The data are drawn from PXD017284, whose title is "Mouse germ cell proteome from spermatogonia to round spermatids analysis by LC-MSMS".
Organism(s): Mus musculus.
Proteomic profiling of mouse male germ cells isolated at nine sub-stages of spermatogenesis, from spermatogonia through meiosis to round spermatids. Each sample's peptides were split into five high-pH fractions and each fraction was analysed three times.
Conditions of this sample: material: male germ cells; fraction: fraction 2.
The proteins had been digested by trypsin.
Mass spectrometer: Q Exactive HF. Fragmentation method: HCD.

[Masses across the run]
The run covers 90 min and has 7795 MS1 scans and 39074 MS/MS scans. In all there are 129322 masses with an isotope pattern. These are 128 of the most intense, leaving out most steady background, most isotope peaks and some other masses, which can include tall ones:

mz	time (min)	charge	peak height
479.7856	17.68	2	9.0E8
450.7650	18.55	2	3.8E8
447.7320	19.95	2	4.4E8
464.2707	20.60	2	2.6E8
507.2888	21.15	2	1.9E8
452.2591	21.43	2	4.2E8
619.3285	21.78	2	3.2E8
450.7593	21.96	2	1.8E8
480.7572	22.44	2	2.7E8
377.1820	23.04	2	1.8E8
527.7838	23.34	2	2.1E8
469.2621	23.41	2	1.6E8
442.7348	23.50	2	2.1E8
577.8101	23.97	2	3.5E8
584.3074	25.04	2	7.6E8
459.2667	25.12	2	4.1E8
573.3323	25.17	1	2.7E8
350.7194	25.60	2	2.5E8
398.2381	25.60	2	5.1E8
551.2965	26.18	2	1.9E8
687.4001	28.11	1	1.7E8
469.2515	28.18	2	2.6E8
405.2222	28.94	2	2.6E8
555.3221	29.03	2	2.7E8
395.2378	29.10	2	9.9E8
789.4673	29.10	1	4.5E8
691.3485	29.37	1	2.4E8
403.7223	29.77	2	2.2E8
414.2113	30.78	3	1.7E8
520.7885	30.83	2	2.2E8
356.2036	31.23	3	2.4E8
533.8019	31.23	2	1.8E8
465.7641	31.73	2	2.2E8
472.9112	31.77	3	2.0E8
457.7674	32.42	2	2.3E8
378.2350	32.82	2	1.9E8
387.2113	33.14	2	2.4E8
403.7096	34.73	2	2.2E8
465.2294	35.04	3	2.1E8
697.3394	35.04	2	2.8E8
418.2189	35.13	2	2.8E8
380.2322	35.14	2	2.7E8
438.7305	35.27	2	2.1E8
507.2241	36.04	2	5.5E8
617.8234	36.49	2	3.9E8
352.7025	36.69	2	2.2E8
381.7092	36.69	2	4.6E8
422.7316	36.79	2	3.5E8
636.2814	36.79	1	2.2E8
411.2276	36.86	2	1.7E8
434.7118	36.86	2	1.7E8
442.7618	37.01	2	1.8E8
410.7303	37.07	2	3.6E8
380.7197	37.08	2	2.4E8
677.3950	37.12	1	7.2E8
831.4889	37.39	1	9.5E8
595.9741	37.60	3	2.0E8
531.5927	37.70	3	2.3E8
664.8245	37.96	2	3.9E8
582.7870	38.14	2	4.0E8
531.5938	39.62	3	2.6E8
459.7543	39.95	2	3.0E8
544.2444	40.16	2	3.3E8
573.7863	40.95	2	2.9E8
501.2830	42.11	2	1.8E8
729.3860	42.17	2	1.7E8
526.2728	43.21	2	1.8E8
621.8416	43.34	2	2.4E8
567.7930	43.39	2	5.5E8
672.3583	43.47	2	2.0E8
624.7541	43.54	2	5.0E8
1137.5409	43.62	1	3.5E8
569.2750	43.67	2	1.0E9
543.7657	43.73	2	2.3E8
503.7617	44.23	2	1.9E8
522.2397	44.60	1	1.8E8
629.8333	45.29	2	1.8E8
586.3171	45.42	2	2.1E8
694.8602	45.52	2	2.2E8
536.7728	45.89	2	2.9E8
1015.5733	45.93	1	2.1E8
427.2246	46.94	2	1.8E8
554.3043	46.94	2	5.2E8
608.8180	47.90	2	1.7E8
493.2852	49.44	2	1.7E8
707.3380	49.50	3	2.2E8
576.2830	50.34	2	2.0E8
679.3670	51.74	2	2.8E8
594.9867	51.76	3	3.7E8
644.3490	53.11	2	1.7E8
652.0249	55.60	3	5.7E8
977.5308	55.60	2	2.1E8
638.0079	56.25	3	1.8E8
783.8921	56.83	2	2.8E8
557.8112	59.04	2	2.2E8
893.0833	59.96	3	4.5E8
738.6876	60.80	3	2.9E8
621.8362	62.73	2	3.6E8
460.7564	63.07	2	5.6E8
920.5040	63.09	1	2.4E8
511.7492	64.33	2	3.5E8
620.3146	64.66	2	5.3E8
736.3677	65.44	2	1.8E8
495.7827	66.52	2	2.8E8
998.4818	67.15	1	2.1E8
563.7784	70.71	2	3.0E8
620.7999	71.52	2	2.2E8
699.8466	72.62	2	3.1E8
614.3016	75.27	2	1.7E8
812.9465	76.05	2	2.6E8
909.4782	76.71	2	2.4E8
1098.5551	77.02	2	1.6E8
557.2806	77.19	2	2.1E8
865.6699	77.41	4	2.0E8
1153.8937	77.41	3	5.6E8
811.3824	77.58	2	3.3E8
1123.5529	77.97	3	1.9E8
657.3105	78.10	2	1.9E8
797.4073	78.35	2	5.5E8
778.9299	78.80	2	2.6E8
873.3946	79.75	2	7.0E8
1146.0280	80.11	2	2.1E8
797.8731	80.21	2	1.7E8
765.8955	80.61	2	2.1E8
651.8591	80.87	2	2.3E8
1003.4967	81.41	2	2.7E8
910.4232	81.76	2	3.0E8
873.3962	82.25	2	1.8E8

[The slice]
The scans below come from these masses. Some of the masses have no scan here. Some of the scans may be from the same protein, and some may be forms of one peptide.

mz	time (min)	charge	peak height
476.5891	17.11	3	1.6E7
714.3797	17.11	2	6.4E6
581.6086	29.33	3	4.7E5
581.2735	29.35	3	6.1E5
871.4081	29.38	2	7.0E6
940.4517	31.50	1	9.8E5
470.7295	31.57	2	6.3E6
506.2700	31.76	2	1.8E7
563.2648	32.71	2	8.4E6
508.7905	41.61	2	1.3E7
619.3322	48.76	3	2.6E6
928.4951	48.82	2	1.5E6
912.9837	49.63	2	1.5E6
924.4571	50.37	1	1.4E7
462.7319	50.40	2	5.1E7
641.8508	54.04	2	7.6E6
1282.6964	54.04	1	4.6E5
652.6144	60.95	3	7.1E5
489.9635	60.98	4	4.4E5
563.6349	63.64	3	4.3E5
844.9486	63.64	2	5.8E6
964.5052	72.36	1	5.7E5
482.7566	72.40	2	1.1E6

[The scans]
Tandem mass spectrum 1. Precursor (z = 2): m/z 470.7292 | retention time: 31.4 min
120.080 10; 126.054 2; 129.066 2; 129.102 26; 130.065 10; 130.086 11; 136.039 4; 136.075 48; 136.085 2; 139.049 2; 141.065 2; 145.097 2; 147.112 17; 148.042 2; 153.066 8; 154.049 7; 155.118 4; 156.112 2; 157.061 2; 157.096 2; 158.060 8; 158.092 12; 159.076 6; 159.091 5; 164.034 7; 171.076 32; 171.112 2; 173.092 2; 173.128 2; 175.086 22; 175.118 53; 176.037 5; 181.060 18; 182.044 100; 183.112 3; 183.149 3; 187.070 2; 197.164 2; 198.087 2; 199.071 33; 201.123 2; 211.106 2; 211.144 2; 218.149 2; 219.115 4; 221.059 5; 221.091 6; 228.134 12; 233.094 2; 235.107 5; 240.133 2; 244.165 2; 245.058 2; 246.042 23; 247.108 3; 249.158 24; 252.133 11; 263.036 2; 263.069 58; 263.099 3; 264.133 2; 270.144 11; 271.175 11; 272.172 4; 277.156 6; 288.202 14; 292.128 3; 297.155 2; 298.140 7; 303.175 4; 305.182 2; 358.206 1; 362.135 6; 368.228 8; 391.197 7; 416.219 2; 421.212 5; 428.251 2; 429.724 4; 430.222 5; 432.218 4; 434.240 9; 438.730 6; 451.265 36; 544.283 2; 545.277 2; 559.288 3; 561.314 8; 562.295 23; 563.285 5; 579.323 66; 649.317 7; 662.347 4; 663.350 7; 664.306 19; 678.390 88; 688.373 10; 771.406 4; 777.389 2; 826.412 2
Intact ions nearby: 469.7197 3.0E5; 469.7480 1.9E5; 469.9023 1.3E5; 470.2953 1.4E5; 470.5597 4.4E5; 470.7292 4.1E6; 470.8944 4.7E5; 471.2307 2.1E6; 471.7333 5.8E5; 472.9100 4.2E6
Best candidate: DM(+15.99)VQYLR
Confidence: 0.99
Source protein: Isoamyl acetate-hydrolyzing esterase 1 homolog (Iah1, Q9DB29)
Ions assigned: imm Y 136.075, y1-NH3 158.092, y1 175.118, b2-CH4SO 199.071, b2-H2O 245.058, b2 263.069, y2-NH3 271.175, y2 288.202, b3-CH4SO 298.140, b3 362.135, int(VQY) 391.197, y3-NH3 434.240, precursor-CH4SO(2+) 438.730, y3 451.265, y4-H2O 561.314, y4-NH3 562.295, y4 579.323, y5 678.390

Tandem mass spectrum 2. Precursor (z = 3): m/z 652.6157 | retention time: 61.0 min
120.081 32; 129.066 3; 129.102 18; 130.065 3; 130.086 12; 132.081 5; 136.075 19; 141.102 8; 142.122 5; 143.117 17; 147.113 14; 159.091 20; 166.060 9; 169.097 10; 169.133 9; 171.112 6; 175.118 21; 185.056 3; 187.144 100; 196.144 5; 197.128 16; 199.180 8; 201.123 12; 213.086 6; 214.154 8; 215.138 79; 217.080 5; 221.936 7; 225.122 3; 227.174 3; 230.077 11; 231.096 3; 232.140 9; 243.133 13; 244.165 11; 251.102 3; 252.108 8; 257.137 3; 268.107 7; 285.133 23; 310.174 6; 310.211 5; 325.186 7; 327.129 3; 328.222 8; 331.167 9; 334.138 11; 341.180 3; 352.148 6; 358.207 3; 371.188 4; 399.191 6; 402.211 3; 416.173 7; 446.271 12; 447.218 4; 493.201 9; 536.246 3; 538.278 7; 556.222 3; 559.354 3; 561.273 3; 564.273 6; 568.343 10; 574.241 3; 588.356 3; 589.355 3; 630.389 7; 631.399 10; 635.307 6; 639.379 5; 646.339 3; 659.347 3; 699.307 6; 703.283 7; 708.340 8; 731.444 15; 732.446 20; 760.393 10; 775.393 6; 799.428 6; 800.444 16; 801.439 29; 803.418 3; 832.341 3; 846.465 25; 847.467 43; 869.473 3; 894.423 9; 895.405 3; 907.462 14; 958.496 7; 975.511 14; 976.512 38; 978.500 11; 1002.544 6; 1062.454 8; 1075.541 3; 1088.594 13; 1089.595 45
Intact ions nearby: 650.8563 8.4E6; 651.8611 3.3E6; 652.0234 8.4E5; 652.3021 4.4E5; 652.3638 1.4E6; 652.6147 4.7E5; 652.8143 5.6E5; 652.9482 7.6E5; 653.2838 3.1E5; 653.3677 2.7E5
Best candidate: FHMSAEETEWFNHYK
Confidence: 0.99
Source protein: DNA replication complex GINS protein PSF1 (Gins1, Q9CZ15)
Ions assigned: imm F 120.081, y1-H2O 129.102, y1-NH3 130.086, imm Y 136.075, y1 147.113, imm W 159.091, b4(2+) 252.108, a2 257.137, b2 285.133, y2 310.174, b6(2+) 352.148, b3 416.173, y4 561.273, b5 574.241, b6 703.283, y5 708.340, y6 894.423
Probable co-eluting peptide: DNPAFTFLHDK/2 at m/z 652.81, with b2 230.077, b3 327.129, y5 659.347, y6 760.393, y7 907.462, y8 978.500

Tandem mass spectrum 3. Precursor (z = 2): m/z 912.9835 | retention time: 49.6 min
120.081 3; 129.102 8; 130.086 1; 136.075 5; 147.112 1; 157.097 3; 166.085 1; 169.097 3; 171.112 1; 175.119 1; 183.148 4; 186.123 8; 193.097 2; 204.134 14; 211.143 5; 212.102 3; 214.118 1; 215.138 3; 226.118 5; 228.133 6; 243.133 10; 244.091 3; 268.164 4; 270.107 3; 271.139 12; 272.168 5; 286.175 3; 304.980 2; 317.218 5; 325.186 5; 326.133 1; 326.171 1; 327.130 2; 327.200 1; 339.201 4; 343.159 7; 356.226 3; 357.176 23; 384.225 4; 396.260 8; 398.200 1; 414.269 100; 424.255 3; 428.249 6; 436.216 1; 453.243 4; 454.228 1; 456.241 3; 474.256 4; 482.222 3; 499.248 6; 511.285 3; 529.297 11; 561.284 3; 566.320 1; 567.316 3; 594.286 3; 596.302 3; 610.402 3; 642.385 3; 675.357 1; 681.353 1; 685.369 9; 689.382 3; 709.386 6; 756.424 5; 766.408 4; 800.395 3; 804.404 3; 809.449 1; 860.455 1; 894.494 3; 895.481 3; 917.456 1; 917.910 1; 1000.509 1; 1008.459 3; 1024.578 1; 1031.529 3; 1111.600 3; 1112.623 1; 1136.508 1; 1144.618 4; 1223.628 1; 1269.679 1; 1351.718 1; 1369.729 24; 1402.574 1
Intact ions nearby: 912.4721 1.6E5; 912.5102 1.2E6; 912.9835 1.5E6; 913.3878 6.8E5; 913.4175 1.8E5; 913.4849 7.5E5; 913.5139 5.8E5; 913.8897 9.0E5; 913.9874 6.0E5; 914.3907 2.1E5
Best candidate: LENVPQLNLDKSPTEK
Confidence: 0.99
Source protein: Poly(ADP-ribose) glycohydrolase (Parg, O88622)
Ions assigned: y1-H2O 129.102, y1-NH3 130.086, y1 147.112, a2 215.138, b2 243.133, int(VPQ) 325.186, int(PQL) 339.201, int(ENV) 343.159, b3 357.176, a4 428.249, int(PQLN) 453.243, b4 456.241, y4 474.256, y5 561.284, b6 681.353, y12(2+) 685.369, y6 689.382, b14-H2O(2+) 766.408, y7 804.404, y9 1031.529, y10 1144.618, b12 1351.718, y12 1369.729

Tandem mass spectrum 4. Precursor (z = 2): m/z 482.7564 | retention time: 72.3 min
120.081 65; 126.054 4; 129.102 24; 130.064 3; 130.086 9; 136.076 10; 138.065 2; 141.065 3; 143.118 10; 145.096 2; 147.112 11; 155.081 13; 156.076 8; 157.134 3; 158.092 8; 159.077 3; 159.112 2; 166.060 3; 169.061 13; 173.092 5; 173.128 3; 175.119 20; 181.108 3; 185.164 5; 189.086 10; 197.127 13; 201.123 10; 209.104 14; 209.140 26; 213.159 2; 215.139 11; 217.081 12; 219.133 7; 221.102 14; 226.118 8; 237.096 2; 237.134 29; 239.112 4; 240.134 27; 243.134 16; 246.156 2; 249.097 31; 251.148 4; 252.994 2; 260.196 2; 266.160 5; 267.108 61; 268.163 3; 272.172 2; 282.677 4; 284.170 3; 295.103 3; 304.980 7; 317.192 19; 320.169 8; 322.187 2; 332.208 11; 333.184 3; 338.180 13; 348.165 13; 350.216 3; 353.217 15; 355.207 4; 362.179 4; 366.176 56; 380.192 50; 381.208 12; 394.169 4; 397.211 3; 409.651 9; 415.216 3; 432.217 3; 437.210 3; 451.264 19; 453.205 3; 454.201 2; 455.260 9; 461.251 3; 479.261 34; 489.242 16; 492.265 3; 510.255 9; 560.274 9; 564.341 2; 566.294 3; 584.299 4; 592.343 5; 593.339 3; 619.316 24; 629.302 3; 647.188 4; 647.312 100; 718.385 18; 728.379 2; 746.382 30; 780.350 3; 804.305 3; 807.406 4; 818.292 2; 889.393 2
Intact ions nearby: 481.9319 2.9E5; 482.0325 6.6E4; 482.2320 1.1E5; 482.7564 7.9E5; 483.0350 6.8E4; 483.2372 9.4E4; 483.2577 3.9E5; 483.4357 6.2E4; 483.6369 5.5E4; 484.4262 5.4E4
Best candidate: (-17.03)-QGVLEHVLS
Confidence: 0.99
Source protein: DNA replication complex GINS protein PSF1 (Gins1, Q9CZ15)
Ions assigned: a2 141.065, b2 169.061, y2-H2O 201.123, y2 219.133, a3 240.134, int(EHV-H2O) 348.165, int(HVL) 350.216, a4 353.217, int(LEH-H2O) 362.179, int(EHV) 366.176, int(LEH) 380.192, b4 381.208, y4 455.260, int(VLEH) 479.261, b5 510.255, y5-H2O 566.294, y5 584.299, a6 619.316, b6-H2O 629.302, b6 647.312, a7 718.385, b7 746.382

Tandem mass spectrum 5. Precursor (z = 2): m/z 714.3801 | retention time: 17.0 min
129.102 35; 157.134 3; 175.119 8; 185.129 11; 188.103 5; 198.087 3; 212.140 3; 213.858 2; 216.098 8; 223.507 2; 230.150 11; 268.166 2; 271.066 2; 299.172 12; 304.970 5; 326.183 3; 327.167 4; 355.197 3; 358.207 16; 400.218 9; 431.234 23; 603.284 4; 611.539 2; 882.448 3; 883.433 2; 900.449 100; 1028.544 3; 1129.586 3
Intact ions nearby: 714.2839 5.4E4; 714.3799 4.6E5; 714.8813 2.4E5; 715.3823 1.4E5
Best candidate: LANTKPTVGDGQAR
Confidence: 0.99
Source protein: Poly(ADP-ribose) glycohydrolase (Parg, O88622)
Ions assigned: a2 157.134, y1 175.119, b2 185.129, int(NT-CO) 188.103, int(NT-H2O) 198.087, int(TK-H2O) 212.140, int(NT) 216.098, int(TK) 230.150, b3 299.172, b7-NH3(2+) 355.197, b4 400.218, y4 431.234, y6 603.284, y9-H2O 882.448, y9-NH3 883.433, y9 900.449, y10 1028.544, y11 1129.586

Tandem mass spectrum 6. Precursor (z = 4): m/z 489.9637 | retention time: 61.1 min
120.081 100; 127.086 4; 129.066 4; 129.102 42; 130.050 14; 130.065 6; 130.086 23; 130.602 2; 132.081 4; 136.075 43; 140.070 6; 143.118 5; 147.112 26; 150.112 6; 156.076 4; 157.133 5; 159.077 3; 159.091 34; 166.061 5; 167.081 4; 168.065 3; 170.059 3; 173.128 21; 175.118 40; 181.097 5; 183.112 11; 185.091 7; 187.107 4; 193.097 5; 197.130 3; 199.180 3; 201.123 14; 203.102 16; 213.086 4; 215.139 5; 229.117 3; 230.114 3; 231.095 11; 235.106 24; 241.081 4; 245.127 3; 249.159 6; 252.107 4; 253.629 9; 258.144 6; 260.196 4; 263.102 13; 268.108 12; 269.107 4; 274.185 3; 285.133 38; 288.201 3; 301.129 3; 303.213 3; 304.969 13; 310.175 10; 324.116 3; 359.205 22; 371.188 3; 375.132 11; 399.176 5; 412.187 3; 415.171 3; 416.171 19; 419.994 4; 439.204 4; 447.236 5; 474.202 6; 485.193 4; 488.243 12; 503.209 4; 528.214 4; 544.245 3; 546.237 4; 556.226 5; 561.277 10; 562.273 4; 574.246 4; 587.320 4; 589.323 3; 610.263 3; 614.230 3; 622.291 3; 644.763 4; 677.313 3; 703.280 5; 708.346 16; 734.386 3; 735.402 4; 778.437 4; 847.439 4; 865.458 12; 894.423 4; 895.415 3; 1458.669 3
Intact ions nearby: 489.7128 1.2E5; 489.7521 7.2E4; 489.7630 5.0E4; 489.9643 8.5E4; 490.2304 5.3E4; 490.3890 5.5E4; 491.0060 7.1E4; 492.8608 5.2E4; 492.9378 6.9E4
Best candidate: FHMSAEETEWFNHYK via the M+1 peak
Confidence: 0.99
Source protein: DNA replication complex GINS protein PSF1 (Gins1, Q9CZ15)
Ions assigned: imm F 120.081, y1-H2O 129.102, y1-NH3 130.086, imm Y 136.075, y1 147.112, int(SA) 159.077, imm W 159.091, int(ET-CO) 203.102, int(ET-H2O) 213.086, int(ET) 231.095, b4(2+) 252.107, int(HM) 269.107, b2 285.133, int(HY) 301.129, y2 310.175, int(FNH) 399.176, int(NHY) 415.171, b3 416.171, y6-NH3(2+) 439.204, y3 447.236, b4-H2O 485.193, b4 503.209, y4-NH3 544.245, b5-H2O 556.226, y4 561.277, b5 574.246, b6 703.280, y5 708.346, y6 894.423

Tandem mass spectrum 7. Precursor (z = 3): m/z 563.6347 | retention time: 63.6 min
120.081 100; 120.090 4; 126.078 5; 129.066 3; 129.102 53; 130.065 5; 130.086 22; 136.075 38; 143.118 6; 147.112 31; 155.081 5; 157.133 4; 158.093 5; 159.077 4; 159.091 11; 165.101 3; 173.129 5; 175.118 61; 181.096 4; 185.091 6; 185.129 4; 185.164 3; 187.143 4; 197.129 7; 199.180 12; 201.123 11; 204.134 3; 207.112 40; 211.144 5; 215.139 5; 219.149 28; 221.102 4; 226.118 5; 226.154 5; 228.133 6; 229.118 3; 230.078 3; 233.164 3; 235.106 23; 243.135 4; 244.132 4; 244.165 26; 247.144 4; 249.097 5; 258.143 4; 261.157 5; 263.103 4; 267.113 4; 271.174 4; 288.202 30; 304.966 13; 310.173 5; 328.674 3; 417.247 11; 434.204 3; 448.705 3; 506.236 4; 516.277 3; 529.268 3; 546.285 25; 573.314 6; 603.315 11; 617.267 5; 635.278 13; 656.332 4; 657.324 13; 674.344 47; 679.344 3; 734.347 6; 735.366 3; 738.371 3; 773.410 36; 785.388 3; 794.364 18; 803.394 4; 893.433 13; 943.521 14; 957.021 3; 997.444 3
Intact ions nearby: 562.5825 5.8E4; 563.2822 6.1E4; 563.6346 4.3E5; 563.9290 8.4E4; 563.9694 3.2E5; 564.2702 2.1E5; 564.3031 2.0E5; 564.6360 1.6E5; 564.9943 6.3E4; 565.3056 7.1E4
Best candidate: FVGGGVTGAGLVQEEIR
Confidence: 0.99
Source protein: Poly(ADP-ribose) glycohydrolase (Parg, O88622)
Ions assigned: imm F 120.081, int(GA) 129.066, y1-NH3 158.093, int(TG) 159.077, int(VT-CO) 173.129, y1 175.118, int(VT) 201.123, int(EI-CO) 215.139, a2 219.149, int(VQ) 228.133, int(EI) 243.135, b2 247.144, int(GVT) 258.143, y2-NH3 271.174, y2 288.202, y5-H2O(2+) 328.674, y3 417.247, y4-NH3 529.268, y4 546.285, y5-H2O 656.332, b8-H2O 657.324, y5 674.344, y6 773.410, b10-H2O 785.388, b10 803.394, y8 943.521

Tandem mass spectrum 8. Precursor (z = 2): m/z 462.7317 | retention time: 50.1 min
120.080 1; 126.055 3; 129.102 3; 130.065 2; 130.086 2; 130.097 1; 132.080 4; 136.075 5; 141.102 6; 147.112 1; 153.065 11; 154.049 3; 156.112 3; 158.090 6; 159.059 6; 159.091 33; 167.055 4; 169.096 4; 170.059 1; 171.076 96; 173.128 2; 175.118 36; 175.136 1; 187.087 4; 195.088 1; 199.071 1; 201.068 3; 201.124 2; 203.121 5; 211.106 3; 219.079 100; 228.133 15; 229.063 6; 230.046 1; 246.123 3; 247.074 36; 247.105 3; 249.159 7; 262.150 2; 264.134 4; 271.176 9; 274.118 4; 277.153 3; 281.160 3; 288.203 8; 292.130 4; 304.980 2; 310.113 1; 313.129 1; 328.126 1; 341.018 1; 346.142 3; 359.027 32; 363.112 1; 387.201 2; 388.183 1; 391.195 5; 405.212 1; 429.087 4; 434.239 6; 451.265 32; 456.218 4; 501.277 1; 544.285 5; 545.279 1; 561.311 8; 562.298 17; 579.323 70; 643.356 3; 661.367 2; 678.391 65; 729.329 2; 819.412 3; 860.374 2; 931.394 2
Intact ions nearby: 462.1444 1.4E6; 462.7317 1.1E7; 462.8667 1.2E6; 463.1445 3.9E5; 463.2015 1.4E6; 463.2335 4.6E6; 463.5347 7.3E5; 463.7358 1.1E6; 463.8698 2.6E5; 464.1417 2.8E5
Relative to scan 1, the neutral mass is about 16.00 Da lighter. Shared peaks include that scan's y1, y2, y3, y4 and y5. Shifted by that mass: that scan's b2 to 247.074, b3 to 346.142.
Best candidate: DMVQYLR
Confidence: 0.99
Source protein: Isoamyl acetate-hydrolyzing esterase 1 homolog (Iah1, Q9DB29)
Ions assigned: imm Y 136.075, y1-NH3 158.090, y1 175.118, a2 219.079, int(VQ) 228.133, b2-H2O 229.063, b2 247.074, int(YL-CO) 249.159, int(QY-CO) 264.134, y2-NH3 271.176, int(YL) 277.153, y2 288.203, int(QY) 292.130, b3 346.142, int(VQY) 391.195, int(QYL) 405.212, y3-NH3 434.239, y3 451.265, y4-H2O 561.311, y4-NH3 562.298, y4 579.323, y5-NH3 661.367, y5 678.391

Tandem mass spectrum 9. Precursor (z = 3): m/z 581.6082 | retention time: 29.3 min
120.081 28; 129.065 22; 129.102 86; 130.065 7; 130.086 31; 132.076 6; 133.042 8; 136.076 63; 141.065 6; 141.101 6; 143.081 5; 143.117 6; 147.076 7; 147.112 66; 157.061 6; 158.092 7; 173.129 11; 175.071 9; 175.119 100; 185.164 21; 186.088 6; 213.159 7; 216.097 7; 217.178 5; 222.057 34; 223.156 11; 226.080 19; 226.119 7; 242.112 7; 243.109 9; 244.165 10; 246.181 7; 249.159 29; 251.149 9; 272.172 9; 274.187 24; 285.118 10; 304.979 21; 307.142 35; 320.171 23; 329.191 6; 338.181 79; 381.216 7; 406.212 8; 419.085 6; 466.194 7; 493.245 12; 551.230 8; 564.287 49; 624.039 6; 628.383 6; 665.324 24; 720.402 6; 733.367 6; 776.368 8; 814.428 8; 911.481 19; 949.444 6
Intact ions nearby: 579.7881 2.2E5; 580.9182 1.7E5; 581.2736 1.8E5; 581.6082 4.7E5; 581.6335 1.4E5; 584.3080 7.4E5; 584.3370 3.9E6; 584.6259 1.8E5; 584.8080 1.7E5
Best candidate: SSQYLNQQQTASVC(+57.02)K via the M+1 peak
Confidence: 0.99
Source protein: Poly(ADP-ribose) glycohydrolase (Parg, O88622)
Ions assigned: y1-H2O 129.102, y1-NH3 130.086, imm C(cam) 133.042, imm Y 136.076, a2 147.076, y1 147.112, b2-H2O 157.061, b2 175.071, b3-H2O 285.118, y2 307.142, y3 406.212, b4 466.194, y4 493.245, y5 564.287, y6 665.324, y7-NH3 776.368, b8 949.444

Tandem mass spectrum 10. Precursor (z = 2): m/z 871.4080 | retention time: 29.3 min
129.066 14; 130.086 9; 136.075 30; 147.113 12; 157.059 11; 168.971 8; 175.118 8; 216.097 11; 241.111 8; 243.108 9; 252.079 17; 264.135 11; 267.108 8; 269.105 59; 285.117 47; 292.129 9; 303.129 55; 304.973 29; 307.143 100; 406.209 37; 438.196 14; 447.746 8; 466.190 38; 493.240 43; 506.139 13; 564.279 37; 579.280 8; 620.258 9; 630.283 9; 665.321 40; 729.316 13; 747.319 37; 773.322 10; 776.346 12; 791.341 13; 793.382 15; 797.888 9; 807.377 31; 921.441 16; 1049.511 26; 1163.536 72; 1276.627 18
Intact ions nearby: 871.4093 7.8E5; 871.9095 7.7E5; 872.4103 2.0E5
Best candidate: SSQYLNQQQTASVC(+57.02)K
Confidence: 0.99
Source protein: Poly(ADP-ribose) glycohydrolase (Parg, O88622)
Ions assigned: y1-NH3 130.086, imm Y 136.075, y1 147.113, b2-H2O 157.059, int(SQ) 216.097, int(NQ) 243.108, int(QY-CO) 264.135, b3-H2O 285.117, int(QY) 292.129, b3 303.129, y2 307.143, y3 406.209, a4 438.196, b4 466.190, y4 493.240, y5 564.279, b5 579.280, y6 665.321, y7-NH3 776.346, y7 793.382, y8 921.441, y9 1049.511, y10 1163.536, y11 1276.627

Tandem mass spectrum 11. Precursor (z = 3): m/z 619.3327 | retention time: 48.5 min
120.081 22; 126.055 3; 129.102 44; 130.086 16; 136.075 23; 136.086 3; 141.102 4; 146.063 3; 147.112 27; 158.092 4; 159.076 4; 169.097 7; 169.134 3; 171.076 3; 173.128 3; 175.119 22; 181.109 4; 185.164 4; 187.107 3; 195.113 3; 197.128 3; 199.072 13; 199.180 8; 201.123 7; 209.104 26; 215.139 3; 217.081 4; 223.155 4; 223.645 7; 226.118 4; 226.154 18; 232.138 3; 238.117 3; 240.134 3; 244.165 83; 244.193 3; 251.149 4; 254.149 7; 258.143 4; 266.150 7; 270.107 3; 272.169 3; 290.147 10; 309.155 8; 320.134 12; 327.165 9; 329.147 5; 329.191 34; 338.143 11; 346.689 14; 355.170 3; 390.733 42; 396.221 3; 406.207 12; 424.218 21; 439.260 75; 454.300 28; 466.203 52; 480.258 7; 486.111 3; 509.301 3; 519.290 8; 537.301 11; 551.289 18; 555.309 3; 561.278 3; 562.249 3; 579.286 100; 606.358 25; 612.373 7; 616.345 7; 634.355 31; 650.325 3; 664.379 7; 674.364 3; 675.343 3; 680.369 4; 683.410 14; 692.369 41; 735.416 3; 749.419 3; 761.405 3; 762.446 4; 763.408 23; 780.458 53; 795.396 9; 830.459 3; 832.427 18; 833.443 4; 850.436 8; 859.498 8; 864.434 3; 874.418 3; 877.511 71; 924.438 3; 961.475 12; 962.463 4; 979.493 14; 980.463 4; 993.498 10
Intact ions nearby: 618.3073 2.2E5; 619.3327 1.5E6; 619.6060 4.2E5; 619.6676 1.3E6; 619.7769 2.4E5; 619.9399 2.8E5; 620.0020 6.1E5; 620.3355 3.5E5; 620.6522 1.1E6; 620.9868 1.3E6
Best candidate: HAEQLLASEPPAGTPLPK
Confidence: 0.99
Source protein: Poly(ADP-ribose) glycohydrolase (Parg, O88622)
Ions assigned: y1-H2O 129.102, y1-NH3 130.086, int(PA-CO) 141.102, y1 147.112, int(AS) 159.076, int(PA) 169.097, a2 181.109, int(PP) 195.113, int(SE-H2O) 199.072, b2 209.104, int(SE) 217.081, int(PAG) 226.118, y2-H2O 226.154, y2 244.165, int(PPA) 266.150, b5(2+) 290.147, b3-H2O 320.134, int(PAGT) 327.165, int(AEQ) 329.147, b3 338.143, b6(2+) 346.689, y8(2+) 390.733, int(PPAGT) 424.218, y9(2+) 439.260, y4 454.300, b4 466.203, int(PAGTPL) 537.301, a5 551.289, b5-H2O 561.278, b5 579.286, y6 612.373, a6 664.379, b6-H2O 674.364, b6-NH3 675.343, y7 683.410, b6 692.369, a7 735.416, y8-H2O 762.446, b7 763.408, y8 780.458, b8-H2O 832.427, b8 850.436, y9-H2O 859.498, y9 877.511, b9-H2O 961.475, b9-NH3 962.463

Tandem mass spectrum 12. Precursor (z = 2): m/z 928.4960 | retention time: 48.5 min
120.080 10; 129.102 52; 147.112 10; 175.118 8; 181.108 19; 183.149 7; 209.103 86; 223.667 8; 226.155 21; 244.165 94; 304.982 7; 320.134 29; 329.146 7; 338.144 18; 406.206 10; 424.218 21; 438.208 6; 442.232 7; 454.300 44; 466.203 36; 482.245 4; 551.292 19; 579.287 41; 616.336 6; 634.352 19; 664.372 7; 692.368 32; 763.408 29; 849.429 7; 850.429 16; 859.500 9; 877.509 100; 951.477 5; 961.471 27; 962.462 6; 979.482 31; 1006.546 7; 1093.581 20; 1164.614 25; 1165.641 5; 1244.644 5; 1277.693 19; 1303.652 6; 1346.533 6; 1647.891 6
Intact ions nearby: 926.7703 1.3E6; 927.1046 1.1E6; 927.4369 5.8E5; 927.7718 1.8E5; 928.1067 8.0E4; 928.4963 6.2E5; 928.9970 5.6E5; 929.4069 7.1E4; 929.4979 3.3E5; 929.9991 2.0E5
The same neutral mass as scan 11, at another charge and at about the same time. Recurring here: scan 11's b4, b5, b6, b7, y1, y2, y4 and y9.
Best candidate: HAEQLLASEPPAGTPLPK
Confidence: 0.99
Source protein: Poly(ADP-ribose) glycohydrolase (Parg, O88622)
Ions assigned: y1-H2O 129.102, y1 147.112, a2 181.108, b2 209.103, y2-H2O 226.155, y2 244.165, b3-H2O 320.134, int(AEQ) 329.146, b3 338.144, int(PPAGT) 424.218, a4 438.208, int(AEQL) 442.232, y4 454.300, b4 466.203, a5 551.292, b5 579.287, a6 664.372, b6 692.368, b7 763.408, y9-H2O 859.500, y9 877.509, b9-H2O 961.471, b9-NH3 962.462, b9 979.482, y10 1006.546, y11 1093.581, y12 1164.614, y13 1277.693, y16 1647.891

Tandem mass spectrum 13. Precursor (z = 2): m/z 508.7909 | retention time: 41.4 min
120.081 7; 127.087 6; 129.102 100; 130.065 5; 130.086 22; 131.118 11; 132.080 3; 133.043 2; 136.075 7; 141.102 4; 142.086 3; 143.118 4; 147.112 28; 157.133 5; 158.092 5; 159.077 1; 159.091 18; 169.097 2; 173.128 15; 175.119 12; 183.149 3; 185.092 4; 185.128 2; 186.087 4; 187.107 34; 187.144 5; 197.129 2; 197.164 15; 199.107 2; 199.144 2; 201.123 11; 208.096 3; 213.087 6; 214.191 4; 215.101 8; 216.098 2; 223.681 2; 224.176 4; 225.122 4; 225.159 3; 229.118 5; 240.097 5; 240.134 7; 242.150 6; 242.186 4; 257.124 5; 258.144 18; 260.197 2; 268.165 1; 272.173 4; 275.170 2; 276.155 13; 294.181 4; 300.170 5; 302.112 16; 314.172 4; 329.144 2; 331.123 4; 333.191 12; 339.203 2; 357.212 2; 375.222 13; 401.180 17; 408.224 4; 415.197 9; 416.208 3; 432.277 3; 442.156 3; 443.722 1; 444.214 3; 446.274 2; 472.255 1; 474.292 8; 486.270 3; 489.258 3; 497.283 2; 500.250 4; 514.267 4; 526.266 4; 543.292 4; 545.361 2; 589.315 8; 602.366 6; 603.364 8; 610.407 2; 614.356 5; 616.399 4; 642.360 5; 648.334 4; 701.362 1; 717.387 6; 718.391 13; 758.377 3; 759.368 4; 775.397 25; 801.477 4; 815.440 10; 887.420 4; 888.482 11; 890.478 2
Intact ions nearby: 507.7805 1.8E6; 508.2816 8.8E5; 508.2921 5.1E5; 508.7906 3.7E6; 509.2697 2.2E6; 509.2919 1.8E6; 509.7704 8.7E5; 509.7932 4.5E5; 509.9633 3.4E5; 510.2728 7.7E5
Best candidate: KIWDVVEK
Confidence: 0.99
Source protein: Complement C3 (C3, Q2UVX4, Bos taurus), a common contaminant
Ions assigned: y1-H2O 129.102, y1-NH3 130.086, y1 147.112, imm W 159.091, a2 214.191, b2-H2O 224.176, b2-NH3 225.159, b2 242.186, y2-H2O 258.144, y2 276.155, int(DVV) 314.172, y3-H2O 357.212, y3 375.222, int(WDV) 401.180, int(IWD) 415.197, y4 474.292, int(WDVV) 500.250, int(IWDV) 514.267, b4-NH3 526.266, b4 543.292, y5 589.315, b5 642.360, y6-NH3 758.377, y6 775.397, y7 888.482

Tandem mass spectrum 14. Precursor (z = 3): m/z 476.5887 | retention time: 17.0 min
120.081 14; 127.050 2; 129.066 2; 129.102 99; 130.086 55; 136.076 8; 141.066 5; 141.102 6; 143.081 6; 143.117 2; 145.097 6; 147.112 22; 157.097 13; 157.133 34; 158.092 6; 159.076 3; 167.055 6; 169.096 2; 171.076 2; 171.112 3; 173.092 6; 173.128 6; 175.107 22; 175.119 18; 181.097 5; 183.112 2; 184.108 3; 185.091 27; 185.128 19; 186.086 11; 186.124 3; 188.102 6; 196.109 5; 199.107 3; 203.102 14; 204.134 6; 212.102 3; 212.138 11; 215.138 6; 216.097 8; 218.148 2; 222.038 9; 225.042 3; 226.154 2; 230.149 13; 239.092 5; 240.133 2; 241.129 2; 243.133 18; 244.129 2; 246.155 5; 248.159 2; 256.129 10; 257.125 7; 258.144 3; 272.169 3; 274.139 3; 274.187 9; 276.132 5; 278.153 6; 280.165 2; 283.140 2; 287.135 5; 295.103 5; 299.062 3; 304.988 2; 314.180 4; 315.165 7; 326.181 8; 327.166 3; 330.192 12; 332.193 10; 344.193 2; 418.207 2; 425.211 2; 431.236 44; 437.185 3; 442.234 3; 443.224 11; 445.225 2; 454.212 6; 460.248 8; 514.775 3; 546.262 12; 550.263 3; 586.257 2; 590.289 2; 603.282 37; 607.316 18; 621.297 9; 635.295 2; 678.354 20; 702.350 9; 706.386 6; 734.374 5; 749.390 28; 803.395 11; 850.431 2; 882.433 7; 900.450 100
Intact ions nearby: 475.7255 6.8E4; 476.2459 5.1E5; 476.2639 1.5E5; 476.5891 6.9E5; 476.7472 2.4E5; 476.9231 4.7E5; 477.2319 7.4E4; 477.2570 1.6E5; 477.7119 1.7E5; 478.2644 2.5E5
Same neutral mass as scan 5, in a different charge state and at about the same time. Shared peaks include that scan's b2, y1, y4, y6 and y9.
Best candidate: LANTKPTVGDGQAR
Confidence: 0.99
Source protein: Poly(ADP-ribose) glycohydrolase (Parg, O88622)
Ions assigned: a2 157.133, y1-NH3 158.092, y1 175.119, b2 185.128, int(TVG-H2O) 240.133, y2 246.155, int(GQA) 257.125, int(TVG) 258.144, int(ANT) 287.135, int(NTK-H2O) 326.181, int(NTK) 344.193, y4 431.236, y10(2+) 514.775, y5 546.262, y6-NH3 586.257, y6 603.282, y7 702.350, y8 803.395, y9-H2O 882.433, y9 900.450

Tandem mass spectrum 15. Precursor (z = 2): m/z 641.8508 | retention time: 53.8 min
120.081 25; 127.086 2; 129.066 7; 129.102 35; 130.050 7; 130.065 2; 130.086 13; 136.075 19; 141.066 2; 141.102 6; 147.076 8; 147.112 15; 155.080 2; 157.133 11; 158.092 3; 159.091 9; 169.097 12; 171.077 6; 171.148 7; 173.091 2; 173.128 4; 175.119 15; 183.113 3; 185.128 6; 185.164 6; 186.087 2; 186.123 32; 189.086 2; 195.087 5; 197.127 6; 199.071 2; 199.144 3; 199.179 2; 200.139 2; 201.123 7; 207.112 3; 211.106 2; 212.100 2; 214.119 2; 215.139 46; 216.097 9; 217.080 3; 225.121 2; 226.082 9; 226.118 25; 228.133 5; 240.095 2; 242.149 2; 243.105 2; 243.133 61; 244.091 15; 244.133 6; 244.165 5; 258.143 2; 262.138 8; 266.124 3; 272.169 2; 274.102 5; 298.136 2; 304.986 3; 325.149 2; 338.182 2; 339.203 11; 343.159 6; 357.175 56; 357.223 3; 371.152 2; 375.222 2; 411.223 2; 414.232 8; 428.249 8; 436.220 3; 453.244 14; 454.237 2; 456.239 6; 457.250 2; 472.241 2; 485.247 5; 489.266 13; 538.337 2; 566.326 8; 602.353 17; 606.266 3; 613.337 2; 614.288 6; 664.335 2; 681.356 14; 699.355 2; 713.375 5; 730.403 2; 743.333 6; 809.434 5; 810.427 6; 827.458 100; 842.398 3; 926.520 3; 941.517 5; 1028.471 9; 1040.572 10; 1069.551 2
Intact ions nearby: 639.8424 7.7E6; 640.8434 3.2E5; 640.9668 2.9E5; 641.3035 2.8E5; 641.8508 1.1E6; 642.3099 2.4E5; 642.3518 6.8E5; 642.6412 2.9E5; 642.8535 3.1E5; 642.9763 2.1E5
Against scan 3, this peptide measures about 542.27 Da lighter. Recurring here: that scan's b2, b3, b4, b6 and y1. Shifted by that mass, divided by the ion's charge: that scan's y7 to 262.138 (y2 here), y9 to 489.266 (y4 here), y10 to 602.353 (y5 here), y12 to 827.458 (y7 here), y12(2+) to 414.232 (y7(2+) here).
Best candidate: LENVPQLNLDK
Confidence: 0.99
Source protein: Poly(ADP-ribose) glycohydrolase (Parg, O88622)
Ions assigned: y1-H2O 129.102, y1-NH3 130.086, y1 147.112, int(NV-CO) 186.123, int(VP) 197.127, int(LN-CO) 200.139, int(NV) 214.119, a2 215.139, int(EN-CO) 216.097, b2-H2O 225.121, int(EN-H2O) 226.082, int(PQ) 226.118, int(LN) 228.133, int(QL) 242.149, b2 243.133, int(EN) 244.091, y2-H2O 244.133, y2 262.138, int(ENV-H2O) 325.149, int(PQL) 339.203, int(ENV) 343.159, b3 357.175, y3 375.222, y7(2+) 414.232, a4 428.249, int(PQLN) 453.244, b4 456.239, y4-NH3 472.241, y4 489.266, int(PQLNL) 566.326, y5 602.353, b6-NH3 664.335, b6 681.356, y6-NH3 713.375, y6 730.403, y7-NH3 810.427, y7 827.458, y8 926.520, y9 1040.572

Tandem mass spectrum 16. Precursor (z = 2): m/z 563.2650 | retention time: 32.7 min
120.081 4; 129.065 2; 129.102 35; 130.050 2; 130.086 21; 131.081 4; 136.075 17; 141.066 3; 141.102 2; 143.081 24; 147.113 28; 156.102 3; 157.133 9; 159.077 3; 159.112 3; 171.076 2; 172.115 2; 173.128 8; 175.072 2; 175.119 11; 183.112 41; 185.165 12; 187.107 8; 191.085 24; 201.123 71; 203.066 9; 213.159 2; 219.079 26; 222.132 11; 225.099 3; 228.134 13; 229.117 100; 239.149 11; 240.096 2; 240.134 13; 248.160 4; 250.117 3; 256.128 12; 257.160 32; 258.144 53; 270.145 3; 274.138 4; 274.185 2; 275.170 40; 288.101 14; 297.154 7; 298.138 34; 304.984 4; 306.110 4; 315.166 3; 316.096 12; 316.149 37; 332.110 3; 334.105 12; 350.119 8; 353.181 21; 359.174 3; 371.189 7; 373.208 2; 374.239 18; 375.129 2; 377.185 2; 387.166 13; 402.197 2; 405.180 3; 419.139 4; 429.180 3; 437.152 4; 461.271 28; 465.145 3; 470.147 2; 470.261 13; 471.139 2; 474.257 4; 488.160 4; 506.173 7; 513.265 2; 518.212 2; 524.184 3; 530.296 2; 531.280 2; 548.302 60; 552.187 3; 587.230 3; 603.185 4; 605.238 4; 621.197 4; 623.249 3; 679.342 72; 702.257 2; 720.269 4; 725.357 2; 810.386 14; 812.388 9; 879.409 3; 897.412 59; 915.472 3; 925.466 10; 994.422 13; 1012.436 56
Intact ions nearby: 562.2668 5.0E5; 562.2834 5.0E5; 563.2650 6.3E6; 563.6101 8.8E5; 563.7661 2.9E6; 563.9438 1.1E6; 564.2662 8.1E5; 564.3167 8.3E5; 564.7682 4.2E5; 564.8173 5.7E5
Best candidate: IDSMMSSVQK
Confidence: 0.99
Source protein: Poly(ADP-ribose) glycohydrolase (Parg, O88622)
Ions assigned: y1-H2O 129.102, y1-NH3 130.086, y1 147.113, int(SV-CO) 159.112, int(SS) 175.072, int(SV) 187.107, int(SM-CO) 191.085, a2 201.123, int(DS) 203.066, int(SM) 219.079, int(VQ) 228.134, b2 229.117, int(SSV-H2O) 256.128, y2-H2O 257.160, y2-NH3 258.144, int(SSV) 274.138, y2 275.170, int(MSS-H2O) 288.101, int(SVQ-H2O) 297.154, b3-H2O 298.138, int(MSS) 306.110, int(SVQ) 315.166, int(DSM-H2O) 316.096, b3 316.149, int(SMM-H2O) 332.110, int(DSM) 334.105, int(SMM) 350.119, y3 374.239, int(SSVQ) 402.197, int(MSSV) 405.180, b4-H2O 429.180, int(SMMS) 437.152, y4 461.271, int(DSMM) 465.145, y5-H2O 530.296, y5-NH3 531.280, y5 548.302, y6 679.342, y7 810.386, y8-H2O 879.409, y8 897.412, y9-H2O 994.422, y9 1012.436

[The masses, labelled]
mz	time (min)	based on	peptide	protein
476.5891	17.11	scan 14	LANTKPTVGDGQAR	Parg
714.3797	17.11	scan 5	LANTKPTVGDGQAR	Parg
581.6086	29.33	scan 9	SSQYLNQQQTASVC(+57.02)K via the M+1 peak	Parg
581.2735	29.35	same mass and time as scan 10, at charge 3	SSQYLNQQQTASVC(+57.02)K	Parg
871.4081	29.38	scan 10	SSQYLNQQQTASVC(+57.02)K	Parg
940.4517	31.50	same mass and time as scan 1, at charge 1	DM(+15.99)VQYLR	Iah1
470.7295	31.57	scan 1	DM(+15.99)VQYLR	Iah1
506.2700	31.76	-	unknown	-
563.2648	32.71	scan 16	IDSMMSSVQK	Parg
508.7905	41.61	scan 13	KIWDVVEK	C3 of Bos taurus, a contaminant
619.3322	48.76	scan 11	HAEQLLASEPPAGTPLPK	Parg
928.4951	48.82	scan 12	HAEQLLASEPPAGTPLPK	Parg
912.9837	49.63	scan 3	LENVPQLNLDKSPTEK	Parg
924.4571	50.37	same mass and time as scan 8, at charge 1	DMVQYLR	Iah1
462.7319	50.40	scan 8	DMVQYLR	Iah1
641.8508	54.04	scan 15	LENVPQLNLDK	Parg
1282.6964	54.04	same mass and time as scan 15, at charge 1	LENVPQLNLDK	Parg
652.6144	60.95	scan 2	FHMSAEETEWFNHYK	Gins1
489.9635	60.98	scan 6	FHMSAEETEWFNHYK via the M+1 peak	Gins1
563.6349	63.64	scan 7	FVGGGVTGAGLVQEEIR	Parg
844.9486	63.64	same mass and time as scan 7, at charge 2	FVGGGVTGAGLVQEEIR	Parg
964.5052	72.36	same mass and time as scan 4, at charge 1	(-17.03)-QGVLEHVLS	Gins1
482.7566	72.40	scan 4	(-17.03)-QGVLEHVLS	Gins1

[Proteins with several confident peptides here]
- Scans 2, 4 and 6: 2 peptides of DNA replication complex GINS protein PSF1 (Gins1, Q9CZ15). These scans cover residues 104-118 and 188-196 of its 196 residues.
- Scans 3, 5, 7, 9, 10, 11, 12, 14, 15 and 16: 7 peptides of Poly(ADP-ribose) glycohydrolase (Parg, O88622). These scans cover residues 104-113, 124-154, 161-178, 214-227 and 735-751 of its 969 residues.